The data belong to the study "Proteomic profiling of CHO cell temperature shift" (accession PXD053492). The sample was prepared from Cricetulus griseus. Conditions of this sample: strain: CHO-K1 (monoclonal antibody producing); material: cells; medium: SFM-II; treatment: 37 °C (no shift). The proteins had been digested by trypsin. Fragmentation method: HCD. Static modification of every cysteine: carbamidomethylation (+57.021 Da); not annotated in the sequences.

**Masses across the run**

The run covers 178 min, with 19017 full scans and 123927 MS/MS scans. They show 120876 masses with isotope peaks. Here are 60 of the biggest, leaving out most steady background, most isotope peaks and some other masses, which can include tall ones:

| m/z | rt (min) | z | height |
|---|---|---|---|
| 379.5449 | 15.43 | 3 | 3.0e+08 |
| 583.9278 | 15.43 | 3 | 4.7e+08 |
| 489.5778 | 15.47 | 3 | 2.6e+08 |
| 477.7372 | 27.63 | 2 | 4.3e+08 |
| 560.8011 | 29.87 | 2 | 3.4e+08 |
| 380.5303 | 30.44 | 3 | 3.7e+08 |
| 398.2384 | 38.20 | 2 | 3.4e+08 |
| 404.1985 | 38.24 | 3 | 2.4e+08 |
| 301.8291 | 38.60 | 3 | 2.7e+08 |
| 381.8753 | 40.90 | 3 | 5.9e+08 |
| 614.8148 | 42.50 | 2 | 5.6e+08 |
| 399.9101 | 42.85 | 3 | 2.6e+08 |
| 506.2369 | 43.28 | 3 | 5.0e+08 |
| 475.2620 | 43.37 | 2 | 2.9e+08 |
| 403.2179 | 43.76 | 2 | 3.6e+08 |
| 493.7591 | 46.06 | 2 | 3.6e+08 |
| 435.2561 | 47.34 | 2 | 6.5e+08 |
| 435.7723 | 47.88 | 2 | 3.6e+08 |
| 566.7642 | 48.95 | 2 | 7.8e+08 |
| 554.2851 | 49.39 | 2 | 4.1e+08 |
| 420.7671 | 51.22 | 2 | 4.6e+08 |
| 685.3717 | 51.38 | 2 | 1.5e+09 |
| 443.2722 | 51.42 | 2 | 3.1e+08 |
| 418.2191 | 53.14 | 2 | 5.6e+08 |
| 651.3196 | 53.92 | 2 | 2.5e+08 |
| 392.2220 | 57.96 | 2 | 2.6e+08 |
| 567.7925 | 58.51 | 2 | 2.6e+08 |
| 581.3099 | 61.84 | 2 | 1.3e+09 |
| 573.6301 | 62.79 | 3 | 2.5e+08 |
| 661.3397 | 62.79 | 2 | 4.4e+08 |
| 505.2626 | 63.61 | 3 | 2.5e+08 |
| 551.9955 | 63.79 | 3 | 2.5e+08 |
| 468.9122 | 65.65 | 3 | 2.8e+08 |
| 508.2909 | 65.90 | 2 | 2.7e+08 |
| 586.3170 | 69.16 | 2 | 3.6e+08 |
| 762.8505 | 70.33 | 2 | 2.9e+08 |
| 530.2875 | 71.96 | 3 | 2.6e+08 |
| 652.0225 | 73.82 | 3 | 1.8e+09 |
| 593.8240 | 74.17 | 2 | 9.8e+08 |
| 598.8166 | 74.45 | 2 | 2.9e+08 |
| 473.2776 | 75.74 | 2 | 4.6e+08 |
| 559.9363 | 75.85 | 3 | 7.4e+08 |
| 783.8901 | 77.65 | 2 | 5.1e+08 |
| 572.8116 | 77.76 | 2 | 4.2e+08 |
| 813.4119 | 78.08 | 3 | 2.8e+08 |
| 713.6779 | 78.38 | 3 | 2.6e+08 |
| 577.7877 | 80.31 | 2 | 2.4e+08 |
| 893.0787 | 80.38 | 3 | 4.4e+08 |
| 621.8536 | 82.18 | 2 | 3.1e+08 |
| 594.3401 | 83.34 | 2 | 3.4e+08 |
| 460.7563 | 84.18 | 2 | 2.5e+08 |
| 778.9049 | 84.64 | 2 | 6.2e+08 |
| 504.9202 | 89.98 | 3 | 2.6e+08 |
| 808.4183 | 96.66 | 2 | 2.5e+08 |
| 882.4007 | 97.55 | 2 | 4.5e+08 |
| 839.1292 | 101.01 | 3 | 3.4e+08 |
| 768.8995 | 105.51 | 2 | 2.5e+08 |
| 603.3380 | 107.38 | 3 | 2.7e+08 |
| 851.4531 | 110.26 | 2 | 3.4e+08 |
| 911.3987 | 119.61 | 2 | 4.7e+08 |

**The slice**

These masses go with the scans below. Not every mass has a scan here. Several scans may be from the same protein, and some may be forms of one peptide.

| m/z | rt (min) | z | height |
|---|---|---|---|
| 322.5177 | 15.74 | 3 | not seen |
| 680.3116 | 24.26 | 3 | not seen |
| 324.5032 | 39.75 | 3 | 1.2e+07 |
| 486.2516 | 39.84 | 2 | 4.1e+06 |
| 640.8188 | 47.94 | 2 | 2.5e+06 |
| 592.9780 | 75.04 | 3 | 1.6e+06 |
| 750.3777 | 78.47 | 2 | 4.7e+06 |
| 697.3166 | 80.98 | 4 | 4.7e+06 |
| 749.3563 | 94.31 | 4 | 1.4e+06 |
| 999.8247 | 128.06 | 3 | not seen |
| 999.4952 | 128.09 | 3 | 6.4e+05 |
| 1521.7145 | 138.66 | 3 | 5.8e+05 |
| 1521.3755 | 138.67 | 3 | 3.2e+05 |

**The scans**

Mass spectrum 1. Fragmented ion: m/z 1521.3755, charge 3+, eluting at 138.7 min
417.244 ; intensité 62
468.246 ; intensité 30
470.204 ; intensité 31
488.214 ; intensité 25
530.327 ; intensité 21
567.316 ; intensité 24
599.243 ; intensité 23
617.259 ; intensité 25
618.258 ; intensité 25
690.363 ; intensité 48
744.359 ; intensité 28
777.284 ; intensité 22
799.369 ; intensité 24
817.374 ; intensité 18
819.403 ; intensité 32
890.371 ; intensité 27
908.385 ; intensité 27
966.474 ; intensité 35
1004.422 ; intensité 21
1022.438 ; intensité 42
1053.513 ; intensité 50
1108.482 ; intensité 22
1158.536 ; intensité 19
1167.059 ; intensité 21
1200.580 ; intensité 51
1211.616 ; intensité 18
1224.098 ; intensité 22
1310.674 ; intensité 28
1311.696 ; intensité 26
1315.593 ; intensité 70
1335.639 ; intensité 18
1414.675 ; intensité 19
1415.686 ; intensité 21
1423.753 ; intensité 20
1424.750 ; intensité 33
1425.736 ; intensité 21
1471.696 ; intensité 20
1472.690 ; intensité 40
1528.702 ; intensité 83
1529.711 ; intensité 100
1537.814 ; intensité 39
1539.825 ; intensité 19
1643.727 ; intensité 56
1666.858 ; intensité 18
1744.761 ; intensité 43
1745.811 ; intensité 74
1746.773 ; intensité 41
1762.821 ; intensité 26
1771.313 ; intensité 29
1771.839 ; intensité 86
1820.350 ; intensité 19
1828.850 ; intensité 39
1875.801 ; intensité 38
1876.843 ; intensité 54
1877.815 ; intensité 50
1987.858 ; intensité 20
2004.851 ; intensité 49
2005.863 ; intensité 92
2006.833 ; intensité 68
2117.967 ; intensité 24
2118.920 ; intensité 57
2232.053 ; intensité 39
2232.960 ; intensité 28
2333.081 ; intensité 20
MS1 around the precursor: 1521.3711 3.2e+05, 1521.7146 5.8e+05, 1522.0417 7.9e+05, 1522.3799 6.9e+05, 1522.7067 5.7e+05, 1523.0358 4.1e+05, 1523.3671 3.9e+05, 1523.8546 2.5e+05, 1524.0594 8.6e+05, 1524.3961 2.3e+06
Matches:
* EFGATECINPQEFNKPIQEVLIEMTDGGVDFSFECIGNVK (confidence 90%)
Peak identities: 417.244 (y4); 468.246 (internal-PIQE); 488.214 (b5-18); 530.327 (y5); 567.316 (internal-PIQEV); 617.259 (b6-18); 690.363 (y6); 777.284 (b7-18); 819.403 (y7); 890.371 (b8-18); 908.385 (b8); 966.474 (y8); 1004.422 (b9-18); 1022.438 (b9); 1053.513 (y9); 1108.482 (b19-17^2); 1200.580 (y10); 1315.593 (y11); 1335.639 (b23-17^2); 1414.675 (y12); 1415.686 (y12 iso1); 1471.696 (y13); 1528.702 (y14); 1529.711 (y14 iso1); 1643.727 (y15); 1744.761 (y16); 1746.773 (b31-17^2); 1875.801 (y17); 1987.858 (y18-17); 2004.851 (y18); 2005.863 (y18 iso1); 2117.967 (y19)

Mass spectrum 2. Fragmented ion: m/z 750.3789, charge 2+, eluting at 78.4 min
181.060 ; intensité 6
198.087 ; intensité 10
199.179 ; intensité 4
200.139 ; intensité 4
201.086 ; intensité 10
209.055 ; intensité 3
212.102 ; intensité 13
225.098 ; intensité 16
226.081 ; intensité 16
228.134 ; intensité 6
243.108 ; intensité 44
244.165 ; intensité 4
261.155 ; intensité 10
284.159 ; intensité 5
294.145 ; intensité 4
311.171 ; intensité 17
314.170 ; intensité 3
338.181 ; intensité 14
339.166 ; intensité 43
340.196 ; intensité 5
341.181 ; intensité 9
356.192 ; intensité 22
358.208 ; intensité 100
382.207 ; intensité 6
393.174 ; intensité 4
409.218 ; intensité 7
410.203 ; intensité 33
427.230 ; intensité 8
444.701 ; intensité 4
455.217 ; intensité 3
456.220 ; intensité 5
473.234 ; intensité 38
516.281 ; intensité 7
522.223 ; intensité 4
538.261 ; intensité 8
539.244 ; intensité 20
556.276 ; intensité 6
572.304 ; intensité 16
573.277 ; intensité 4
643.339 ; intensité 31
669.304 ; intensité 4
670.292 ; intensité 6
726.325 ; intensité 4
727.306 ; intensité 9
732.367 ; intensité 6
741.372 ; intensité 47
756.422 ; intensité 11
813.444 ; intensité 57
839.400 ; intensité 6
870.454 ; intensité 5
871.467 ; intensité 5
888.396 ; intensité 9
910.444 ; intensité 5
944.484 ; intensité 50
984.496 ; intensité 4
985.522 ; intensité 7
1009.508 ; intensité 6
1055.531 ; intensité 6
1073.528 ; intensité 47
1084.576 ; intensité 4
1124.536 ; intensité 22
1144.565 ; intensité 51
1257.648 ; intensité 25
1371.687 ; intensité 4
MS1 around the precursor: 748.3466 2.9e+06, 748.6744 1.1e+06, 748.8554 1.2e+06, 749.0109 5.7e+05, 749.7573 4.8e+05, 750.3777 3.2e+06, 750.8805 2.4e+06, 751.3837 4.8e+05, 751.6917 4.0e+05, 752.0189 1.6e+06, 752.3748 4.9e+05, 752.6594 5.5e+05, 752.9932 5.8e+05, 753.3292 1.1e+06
Matches:
* QNLAEMGLAVDPNK (confidence 99%)
Peak identities: 200.139 (internal-NL-28); 201.086 (internal-AE); 212.102 (internal-PN); 225.098 (b2-18); 226.081 (b2-17); 228.134 (internal-NL); 243.108 (b2); 261.155 (y2); 314.170 (internal-LAE); 338.181 (b3-18); 339.166 (b3-17); 340.196 (y3-18); 341.181 (y3-17); 356.192 (b3); 358.208 (y3); 409.218 (b4-18); 410.203 (b4-17); 427.230 (b4); 473.234 (y4); 538.261 (b5-18); 539.244 (b5-17); 556.276 (b5); 572.304 (y5); 643.339 (y6); 669.304 (b6-18); 726.325 (b7-18); 727.306 (b7-17); 741.372 (p-18^2); 756.422 (y7); 813.444 (y8); 839.400 (b8-18); 910.444 (b9-18); 944.484 (y9); 1009.508 (b10-18); 1073.528 (y10); 1124.536 (b11-18); 1144.565 (y11); 1257.648 (y12); 1371.687 (y13)

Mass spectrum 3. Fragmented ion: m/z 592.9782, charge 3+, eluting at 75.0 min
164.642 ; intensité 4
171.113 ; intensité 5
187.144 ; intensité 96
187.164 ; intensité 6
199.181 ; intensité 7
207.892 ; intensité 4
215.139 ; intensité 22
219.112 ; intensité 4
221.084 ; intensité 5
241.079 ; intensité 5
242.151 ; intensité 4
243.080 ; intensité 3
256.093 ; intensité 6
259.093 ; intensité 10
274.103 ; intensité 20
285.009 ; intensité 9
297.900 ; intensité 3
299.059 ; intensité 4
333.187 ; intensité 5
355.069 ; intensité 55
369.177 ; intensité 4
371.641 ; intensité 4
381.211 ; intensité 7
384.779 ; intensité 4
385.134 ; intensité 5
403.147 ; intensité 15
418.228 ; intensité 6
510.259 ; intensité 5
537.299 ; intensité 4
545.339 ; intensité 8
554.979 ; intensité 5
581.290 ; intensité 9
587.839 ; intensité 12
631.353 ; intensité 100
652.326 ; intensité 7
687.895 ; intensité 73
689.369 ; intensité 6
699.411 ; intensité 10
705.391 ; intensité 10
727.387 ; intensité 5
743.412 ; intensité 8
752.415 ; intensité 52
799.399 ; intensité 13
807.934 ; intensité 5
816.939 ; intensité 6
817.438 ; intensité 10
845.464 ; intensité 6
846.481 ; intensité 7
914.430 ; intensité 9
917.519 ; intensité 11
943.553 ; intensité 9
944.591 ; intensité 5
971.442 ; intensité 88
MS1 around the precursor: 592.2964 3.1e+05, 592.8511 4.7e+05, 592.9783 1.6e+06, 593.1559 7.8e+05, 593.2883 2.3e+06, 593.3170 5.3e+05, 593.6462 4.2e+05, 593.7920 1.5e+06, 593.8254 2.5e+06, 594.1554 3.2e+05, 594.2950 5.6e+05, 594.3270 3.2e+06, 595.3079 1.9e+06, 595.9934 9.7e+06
Matches:
* SGEEISTRPFQLVTGR (confidence 99%)
Peak identities: 242.151 (internal-QL); 256.093 (b3-18); 259.093 (internal-EE); 274.103 (b3); 333.187 (y3); 385.134 (b4-18); 403.147 (b4); 545.339 (y5); 587.839 (y10^2); 631.353 (y11^2); 687.895 (y12^2); 743.412 (y13-18^2); 752.415 (y13^2); 807.934 (y14-18^2); 816.939 (y14^2); 817.438 (y14^2 iso1); 917.519 (y8)

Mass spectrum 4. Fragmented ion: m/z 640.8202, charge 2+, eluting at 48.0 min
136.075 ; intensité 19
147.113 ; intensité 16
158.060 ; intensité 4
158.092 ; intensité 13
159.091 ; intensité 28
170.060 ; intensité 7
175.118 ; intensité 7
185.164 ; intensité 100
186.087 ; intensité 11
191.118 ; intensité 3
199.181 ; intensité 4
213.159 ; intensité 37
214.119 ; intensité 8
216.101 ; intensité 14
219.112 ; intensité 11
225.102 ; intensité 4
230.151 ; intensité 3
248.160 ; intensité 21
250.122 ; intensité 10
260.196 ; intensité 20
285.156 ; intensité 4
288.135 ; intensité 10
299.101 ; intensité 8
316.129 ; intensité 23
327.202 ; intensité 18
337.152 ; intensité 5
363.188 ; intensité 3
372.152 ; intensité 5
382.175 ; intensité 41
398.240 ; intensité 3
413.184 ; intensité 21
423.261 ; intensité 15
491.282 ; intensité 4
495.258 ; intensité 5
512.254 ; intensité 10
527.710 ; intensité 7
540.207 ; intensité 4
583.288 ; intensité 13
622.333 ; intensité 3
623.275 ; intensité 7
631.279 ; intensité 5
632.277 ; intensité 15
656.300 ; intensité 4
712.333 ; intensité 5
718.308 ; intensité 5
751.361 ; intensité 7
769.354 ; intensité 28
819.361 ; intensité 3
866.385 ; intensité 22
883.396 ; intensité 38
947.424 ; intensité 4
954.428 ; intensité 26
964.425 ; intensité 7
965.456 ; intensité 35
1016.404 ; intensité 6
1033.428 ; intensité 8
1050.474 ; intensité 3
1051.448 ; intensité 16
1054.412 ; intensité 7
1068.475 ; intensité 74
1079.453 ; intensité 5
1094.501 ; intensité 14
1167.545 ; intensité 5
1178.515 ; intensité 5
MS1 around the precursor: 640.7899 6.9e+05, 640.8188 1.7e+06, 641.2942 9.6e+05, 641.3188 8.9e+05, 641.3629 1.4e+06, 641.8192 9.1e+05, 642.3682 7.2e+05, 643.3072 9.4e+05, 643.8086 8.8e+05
Matches:
* VLGNQM(+15.99)MSEKK (confidence 40%)
* VLGNQMM(+15.99)SEKK (confidence 10%)
Peak identities (top candidate): 147.113 (y1); 185.164 (a2); 213.159 (b2); 285.156 (internal-LGN); 491.282 (y4); 495.258 (b5-17); 622.333 (y5); 751.361 (y6-18); 769.354 (y6); 1050.474 (y9-18); 1051.448 (y9-17); 1068.475 (y9)
Further peaks fit a co-eluting peptide: WEVDEMKDTK (2+), giving 248.160 (y2); 316.129 (b2); 363.188 (y3); 866.385 (y7); 965.456 (y8); 1033.428 (b8); 1094.501 (y9)

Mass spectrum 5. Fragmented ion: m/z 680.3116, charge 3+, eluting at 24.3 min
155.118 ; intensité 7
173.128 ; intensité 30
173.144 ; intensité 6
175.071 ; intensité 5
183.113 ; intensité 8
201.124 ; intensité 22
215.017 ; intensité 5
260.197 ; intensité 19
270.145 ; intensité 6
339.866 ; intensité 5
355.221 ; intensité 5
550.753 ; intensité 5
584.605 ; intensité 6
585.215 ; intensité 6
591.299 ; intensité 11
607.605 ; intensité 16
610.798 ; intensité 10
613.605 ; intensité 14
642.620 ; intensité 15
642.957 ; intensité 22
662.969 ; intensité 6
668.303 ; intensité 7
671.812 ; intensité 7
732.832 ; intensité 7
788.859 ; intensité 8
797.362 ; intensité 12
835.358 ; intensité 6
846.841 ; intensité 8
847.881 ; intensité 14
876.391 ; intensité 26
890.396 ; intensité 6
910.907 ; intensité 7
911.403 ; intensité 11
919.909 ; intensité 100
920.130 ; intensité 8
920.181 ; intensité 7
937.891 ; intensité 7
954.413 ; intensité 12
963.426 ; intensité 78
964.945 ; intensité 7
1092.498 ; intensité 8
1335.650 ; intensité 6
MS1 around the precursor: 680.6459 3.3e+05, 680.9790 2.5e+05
Matches:
* LSSGTEEDKKEEDSDEIK (confidence 99%)
Peak identities: 173.128 (a2); 175.071 (internal-SS); 183.113 (b2-18); 201.124 (b2); 260.197 (y2); 270.145 (b3-18); 591.299 (y5); 610.798 (y10^2); 613.605 (y16^3); 642.620 (y17^3); 642.957 (y17^3 iso1); 732.832 (y12^2); 788.859 (y13-17^2); 797.362 (y13^2); 835.358 (y7); 847.881 (y14^2); 876.391 (y15^2); 910.907 (y16-18^2); 911.403 (y16-17^2); 919.909 (y16^2); 954.413 (y17-18^2); 963.426 (y17^2); 1092.498 (y9); 1335.650 (y11)

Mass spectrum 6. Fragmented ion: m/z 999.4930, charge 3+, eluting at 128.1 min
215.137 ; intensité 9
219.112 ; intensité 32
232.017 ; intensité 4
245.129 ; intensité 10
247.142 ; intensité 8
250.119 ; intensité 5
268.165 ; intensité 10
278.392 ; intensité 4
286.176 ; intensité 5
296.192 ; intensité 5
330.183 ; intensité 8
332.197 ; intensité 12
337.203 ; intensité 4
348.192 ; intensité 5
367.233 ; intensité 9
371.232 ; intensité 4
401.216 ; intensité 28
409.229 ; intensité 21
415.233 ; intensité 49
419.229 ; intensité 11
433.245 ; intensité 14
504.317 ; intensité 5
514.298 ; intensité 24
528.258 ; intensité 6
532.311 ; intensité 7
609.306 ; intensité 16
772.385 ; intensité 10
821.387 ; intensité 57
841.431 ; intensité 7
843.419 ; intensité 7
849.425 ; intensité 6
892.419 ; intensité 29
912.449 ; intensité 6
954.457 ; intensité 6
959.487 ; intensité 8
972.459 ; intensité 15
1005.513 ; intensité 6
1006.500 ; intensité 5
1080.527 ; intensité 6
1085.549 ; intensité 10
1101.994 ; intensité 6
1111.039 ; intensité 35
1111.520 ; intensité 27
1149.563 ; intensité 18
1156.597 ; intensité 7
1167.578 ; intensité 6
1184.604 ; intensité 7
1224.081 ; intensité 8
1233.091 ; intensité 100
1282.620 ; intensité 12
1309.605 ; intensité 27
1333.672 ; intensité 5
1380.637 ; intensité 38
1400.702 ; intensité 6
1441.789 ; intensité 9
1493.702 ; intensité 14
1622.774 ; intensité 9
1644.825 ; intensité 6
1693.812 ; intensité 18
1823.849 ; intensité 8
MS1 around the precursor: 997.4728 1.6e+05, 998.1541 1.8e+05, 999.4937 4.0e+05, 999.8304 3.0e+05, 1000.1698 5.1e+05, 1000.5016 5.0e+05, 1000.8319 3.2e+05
Matches:
* FALTVPFPTSLEAEIACGSLAPDAEPHR (confidence 99%)
Peak identities: 215.137 (internal-LT); 219.112 (b2); 245.129 (internal-PF); 268.165 (internal-ALT-18); 286.176 (internal-ALT); 332.197 (b3); 409.229 (y3); 415.233 (b4-18); 433.245 (b4); 504.317 (a5); 514.298 (b5-18); 532.311 (b5); 609.306 (y5); 821.387 (y7); 892.419 (y8); 1005.513 (y9); 1111.039 (y21^2); 1149.563 (y11); 1224.081 (y23-18^2); 1233.091 (y23^2); 1282.620 (y24^2); 1309.605 (y12); 1380.637 (y13); 1493.702 (y14); 1622.774 (y15); 1693.812 (y16)

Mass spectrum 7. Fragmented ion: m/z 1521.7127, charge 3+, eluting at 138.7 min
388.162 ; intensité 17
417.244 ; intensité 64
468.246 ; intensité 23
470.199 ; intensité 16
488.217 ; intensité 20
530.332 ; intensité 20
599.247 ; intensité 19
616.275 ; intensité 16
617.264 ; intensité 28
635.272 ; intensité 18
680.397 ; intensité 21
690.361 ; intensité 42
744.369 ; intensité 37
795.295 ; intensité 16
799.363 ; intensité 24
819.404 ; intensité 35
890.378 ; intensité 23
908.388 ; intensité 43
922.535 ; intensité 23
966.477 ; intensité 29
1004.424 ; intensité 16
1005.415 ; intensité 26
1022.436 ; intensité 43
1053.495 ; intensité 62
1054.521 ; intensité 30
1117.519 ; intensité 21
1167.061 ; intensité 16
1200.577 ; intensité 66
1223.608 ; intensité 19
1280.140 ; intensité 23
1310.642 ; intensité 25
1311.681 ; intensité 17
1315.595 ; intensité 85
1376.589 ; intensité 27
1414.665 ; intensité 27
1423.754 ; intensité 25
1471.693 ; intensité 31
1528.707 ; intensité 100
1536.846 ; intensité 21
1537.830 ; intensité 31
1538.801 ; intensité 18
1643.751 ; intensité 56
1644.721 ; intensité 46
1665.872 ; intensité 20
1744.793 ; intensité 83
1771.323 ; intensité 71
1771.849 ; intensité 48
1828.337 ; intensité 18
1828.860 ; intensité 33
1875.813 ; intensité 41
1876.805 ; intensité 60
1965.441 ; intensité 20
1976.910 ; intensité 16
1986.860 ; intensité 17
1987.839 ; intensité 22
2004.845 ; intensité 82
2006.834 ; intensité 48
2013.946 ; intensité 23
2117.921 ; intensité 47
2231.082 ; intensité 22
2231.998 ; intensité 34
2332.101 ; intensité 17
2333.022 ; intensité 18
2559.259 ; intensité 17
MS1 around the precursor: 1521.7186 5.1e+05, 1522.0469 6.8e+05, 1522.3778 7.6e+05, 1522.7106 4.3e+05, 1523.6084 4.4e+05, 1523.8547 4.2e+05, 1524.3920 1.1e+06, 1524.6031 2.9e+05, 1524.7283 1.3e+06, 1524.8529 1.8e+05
Matches:
* EFGATECINPQEFN(+0.98)KPIQEVLIEMTDGGVDFSFECIGNVK (confidence 15%)
* EFGATECINPQEFNKPIQEVLIEMTDGGVDFSFECIGNVK at M+1 (confidence 10%)
Peak identities (top candidate): 417.244 (y4); 468.246 (internal-PIQE); 488.217 (b5-18); 530.332 (y5); 617.264 (b6-18); 635.272 (b6); 680.397 (internal-PIQEVL); 690.361 (y6); 795.295 (b7); 819.404 (y7); 890.378 (b8-18); 908.388 (b8); 966.477 (y8); 1004.424 (b9-18); 1005.415 (b9-17); 1022.436 (b9); 1053.495 (y9); 1117.519 (b19^2); 1167.061 (b20^2); 1200.577 (y10); 1223.608 (b21^2); 1280.140 (b22^2); 1315.595 (y11); 1376.589 (b12); 1414.665 (y12); 1471.693 (y13); 1528.707 (y14); 1643.751 (y15); 1744.793 (y16); 1771.323 (y31^2); 1828.337 (y32^2); 1875.813 (y17); 1876.805 (y17 iso1); 1976.910 (b17); 1986.860 (y18-18); 1987.839 (y18-17); 2004.845 (y18); 2117.921 (y19); 2559.259 (b22)

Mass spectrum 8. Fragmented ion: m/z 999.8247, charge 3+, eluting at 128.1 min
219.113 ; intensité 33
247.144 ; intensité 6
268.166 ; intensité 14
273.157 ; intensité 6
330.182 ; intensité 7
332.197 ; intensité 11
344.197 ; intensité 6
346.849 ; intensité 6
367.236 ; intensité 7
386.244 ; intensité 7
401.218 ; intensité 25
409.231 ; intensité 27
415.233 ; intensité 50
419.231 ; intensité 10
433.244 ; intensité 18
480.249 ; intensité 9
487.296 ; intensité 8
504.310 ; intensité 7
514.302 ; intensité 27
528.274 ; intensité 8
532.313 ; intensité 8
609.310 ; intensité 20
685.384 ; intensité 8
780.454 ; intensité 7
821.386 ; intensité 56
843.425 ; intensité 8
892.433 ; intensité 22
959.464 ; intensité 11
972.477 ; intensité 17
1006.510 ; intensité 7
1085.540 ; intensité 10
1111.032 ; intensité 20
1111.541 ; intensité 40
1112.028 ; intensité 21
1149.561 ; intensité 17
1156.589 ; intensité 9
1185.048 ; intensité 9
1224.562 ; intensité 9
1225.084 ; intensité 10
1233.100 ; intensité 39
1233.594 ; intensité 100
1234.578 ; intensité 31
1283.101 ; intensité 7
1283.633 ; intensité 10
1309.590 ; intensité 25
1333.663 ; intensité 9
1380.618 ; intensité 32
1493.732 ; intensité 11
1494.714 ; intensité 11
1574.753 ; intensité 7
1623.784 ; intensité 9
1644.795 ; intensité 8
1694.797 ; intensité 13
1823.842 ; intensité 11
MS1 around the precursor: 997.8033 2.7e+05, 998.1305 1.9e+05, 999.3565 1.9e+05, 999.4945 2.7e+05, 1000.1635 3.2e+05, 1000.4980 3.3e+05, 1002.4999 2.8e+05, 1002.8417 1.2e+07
Matches: no peptide assigned

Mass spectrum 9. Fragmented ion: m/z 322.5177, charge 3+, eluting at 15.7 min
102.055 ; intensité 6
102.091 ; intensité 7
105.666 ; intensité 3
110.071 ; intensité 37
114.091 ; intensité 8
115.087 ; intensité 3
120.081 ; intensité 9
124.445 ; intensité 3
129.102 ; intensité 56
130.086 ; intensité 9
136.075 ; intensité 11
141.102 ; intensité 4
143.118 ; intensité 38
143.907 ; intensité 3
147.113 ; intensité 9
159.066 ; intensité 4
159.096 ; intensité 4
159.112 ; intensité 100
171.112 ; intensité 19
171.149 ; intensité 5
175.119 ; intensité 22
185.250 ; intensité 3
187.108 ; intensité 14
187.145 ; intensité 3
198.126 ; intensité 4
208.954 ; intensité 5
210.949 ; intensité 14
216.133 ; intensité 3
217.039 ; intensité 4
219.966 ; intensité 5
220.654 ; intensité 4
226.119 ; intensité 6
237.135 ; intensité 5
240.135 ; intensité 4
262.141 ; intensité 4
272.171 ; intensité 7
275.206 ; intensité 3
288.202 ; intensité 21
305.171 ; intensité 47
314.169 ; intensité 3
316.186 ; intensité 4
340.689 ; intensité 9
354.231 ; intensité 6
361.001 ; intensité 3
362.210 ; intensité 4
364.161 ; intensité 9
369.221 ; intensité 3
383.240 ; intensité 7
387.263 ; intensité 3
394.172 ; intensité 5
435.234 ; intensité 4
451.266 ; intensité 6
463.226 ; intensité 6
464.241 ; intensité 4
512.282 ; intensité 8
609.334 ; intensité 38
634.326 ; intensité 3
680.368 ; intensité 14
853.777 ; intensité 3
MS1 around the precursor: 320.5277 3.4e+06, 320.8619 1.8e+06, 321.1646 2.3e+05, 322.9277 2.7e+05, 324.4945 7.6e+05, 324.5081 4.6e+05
Matches:
* SVVAPEHVK (confidence 99%)
Peak identities: 102.055 (immonium E); 110.071 (immonium H); 129.102 (y1-18); 130.086 (y1-17); 143.118 (internal-VA-28); 147.113 (y1); 159.112 (a2); 171.112 (internal-VA); 187.108 (b2); 237.135 (internal-HV); 305.171 (y5^2); 340.689 (y6^2); 364.161 (internal-PEH); 383.240 (y3); 463.226 (internal-PEHV); 512.282 (y4); 609.334 (y5); 680.368 (y6)

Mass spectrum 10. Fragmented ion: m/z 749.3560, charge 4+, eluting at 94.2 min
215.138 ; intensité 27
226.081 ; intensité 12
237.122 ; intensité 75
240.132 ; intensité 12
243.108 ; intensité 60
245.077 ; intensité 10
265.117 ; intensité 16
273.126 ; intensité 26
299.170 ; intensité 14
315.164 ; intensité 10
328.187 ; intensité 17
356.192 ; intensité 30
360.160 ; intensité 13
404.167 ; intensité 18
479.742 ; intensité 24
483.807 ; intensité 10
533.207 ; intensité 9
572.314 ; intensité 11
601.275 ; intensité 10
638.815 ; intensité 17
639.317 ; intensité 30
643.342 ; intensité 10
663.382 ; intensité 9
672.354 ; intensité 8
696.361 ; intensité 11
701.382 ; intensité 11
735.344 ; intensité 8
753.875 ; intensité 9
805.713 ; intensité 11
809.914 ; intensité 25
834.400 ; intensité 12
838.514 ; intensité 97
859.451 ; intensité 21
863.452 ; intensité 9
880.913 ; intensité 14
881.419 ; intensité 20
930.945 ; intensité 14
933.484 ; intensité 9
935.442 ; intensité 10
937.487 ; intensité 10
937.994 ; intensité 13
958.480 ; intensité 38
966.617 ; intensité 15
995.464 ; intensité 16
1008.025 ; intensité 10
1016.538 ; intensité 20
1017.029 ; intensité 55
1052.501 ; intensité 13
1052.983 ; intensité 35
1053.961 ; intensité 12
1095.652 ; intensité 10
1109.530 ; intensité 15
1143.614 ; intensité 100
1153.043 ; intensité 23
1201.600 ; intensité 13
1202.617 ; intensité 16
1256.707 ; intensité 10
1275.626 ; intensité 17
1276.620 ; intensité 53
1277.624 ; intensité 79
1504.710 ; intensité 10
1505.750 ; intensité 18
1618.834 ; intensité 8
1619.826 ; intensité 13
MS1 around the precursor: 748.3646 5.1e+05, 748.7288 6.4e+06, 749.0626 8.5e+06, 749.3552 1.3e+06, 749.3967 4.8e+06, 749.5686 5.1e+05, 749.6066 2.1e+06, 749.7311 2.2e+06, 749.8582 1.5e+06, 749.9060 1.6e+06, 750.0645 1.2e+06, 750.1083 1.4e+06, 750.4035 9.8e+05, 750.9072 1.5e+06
Matches:
* TYQGLQSLDEVCVYHSGVPIFHEGMK (confidence 60%)
Peak identities: 237.122 (a2); 265.117 (b2); 479.742 (y8^2); 601.275 (y5); 880.913 (y15^2); 881.419 (y15^2 iso1); 958.480 (y8); 1201.600 (y11)

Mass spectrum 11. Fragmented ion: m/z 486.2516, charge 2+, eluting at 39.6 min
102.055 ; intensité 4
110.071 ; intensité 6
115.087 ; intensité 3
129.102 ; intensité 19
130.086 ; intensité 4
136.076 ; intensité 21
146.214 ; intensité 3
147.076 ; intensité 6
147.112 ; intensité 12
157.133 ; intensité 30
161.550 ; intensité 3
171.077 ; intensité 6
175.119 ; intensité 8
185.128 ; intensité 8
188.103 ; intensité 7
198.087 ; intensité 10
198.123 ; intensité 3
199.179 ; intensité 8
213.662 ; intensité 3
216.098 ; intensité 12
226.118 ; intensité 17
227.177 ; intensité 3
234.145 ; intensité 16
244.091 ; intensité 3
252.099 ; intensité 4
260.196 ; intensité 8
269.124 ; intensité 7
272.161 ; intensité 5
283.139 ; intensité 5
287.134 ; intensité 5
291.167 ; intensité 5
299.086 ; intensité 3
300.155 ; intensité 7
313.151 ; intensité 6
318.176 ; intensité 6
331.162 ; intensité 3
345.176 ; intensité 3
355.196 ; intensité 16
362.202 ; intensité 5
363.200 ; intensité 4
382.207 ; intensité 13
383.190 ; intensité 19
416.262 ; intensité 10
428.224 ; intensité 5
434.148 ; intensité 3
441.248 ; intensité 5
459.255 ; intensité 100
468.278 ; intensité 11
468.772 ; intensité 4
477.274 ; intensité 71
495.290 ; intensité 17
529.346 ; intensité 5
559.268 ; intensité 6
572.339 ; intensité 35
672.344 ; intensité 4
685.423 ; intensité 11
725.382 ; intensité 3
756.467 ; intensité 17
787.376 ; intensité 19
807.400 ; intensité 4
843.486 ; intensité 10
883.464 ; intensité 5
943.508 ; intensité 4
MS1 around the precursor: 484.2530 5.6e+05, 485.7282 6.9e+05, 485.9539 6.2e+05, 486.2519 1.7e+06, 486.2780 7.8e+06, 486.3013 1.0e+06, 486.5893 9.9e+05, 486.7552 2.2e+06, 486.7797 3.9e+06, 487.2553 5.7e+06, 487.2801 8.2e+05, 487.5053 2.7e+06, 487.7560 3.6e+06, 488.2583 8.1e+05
Matches:
* ALDLMHSGK (confidence 99%)
Peak identities: 110.071 (immonium H); 129.102 (y1-18); 130.086 (y1-17); 147.112 (y1); 157.133 (a2); 185.128 (b2); 272.161 (a3); 291.167 (y3); 300.155 (b3); 428.224 (y4); 559.268 (y5); 672.344 (y6); 787.376 (y7)
Further peaks fit a co-eluting peptide: QSALLPQSK (2+), giving 216.098 (b2); 234.145 (y2); 287.134 (b3); 362.202 (y3); 459.255 (y4); 572.339 (y5); 685.423 (y6)

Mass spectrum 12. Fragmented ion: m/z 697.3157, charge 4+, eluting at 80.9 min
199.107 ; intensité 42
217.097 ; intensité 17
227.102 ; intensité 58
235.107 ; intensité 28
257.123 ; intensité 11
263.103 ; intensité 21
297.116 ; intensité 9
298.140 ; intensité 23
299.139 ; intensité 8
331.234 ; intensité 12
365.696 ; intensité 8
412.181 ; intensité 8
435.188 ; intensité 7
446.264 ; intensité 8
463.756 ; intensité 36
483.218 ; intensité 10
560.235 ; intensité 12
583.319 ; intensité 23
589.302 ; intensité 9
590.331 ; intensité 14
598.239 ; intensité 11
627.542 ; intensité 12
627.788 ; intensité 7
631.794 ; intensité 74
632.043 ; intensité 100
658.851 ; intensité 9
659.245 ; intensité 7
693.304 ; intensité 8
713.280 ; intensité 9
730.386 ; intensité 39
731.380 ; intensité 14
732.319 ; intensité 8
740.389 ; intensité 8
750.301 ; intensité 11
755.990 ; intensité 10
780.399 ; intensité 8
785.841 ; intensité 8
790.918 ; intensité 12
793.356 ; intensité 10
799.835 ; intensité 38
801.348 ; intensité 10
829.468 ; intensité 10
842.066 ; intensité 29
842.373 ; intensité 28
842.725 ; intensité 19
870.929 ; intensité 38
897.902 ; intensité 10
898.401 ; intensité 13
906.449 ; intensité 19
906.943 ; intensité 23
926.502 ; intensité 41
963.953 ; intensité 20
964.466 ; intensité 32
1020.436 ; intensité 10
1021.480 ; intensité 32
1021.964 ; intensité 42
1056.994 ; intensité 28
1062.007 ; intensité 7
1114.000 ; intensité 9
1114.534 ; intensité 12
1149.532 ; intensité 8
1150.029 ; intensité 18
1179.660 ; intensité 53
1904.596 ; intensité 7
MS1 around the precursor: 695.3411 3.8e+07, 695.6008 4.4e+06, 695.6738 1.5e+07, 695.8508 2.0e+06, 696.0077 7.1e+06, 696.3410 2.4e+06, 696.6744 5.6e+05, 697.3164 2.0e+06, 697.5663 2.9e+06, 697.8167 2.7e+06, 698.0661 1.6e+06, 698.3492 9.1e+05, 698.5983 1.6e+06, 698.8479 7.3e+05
Matches:
* FDPEANADDACTYHPGVPVFHDALK (confidence 99%)
Peak identities: 199.107 (internal-PE-28); 227.102 (internal-PE); 235.107 (a2); 257.123 (internal-ANA); 263.103 (b2); 298.140 (internal-PEA); 331.234 (y3); 365.696 (y6^2); 412.181 (internal-PEAN); 446.264 (y4); 463.756 (y8^2); 483.218 (internal-PEANA); 560.235 (b5); 583.319 (y5); 590.331 (y11^2); 631.794 (y23^4); 632.043 (y23^4 iso1); 658.851 (y12^2); 730.386 (y6); 731.380 (y13-18^2); 740.389 (y13^2); 790.918 (y14^2); 829.468 (y7); 842.066 (y23^3); 870.929 (y15^2); 906.449 (y16^2); 906.943 (y16^2 iso1); 926.502 (y8); 963.953 (y17^2); 1020.436 (b19-17^2); 1021.480 (y18^2); 1056.994 (y19^2); 1114.000 (y20^2); 1149.532 (y21^2); 1150.029 (y21^2 iso1); 1179.660 (y11)

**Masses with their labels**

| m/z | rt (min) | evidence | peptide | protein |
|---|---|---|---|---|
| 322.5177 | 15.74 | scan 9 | SVVAPEHVK | Supt5h |
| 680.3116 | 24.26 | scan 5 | LSSGTEEDKKEEDSDEIK | Chordc1 |
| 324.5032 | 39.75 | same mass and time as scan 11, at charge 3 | ALDLMHSGK | Adh5 |
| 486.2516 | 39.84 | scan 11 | ALDLMHSGK | Adh5 |
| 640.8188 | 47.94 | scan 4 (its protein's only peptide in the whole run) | VLGNQM(+15.99)MSEKK (only a guess) | Arhgap19, if the peptide is right (rests on one peptide) |
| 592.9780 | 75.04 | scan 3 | SGEEISTRPFQLVTGR | Adh5 |
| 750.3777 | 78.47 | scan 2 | QNLAEMGLAVDPNK | Nop16 |
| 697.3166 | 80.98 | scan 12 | FDPEANADDACTYHPGVPVFHDALK | Chordc1 |
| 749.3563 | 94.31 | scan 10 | TYQGLQSLDEVCVYHSGVPIFHEGMK (uncertain) | Chordc1, if the peptide is right |
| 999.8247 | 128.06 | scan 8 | unknown | - |
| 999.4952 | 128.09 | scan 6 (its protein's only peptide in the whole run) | FALTVPFPTSLEAEIACGSLAPDAEPHR | Lage3 (rests on one peptide) |
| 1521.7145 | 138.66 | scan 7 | EFGATECINPQEFN(+0.98)KPIQEVLIEMTDGGVDFSFECIGNVK (only a guess) | Adh5, if the peptide is right |
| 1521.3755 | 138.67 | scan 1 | EFGATECINPQEFNKPIQEVLIEMTDGGVDFSFECIGNVK | Adh5 |

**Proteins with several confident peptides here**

- Scans 1, 3 and 11: 3 peptides of S-(hydroxymethyl)glutathione dehydrogenase (Adh5, A0A061ILB4). These scans cover residues 234-273, 297-312 and 358-366 of its 374 residues. Scan 7 may belong here too.
- Scans 5 and 12: 2 peptides of Cysteine and histidine-rich domain-containing protein 1 (Chordc1, G3I8H9). These scans cover residues 14-38 and 135-152 of its 332 residues. Scan 10 may belong here too.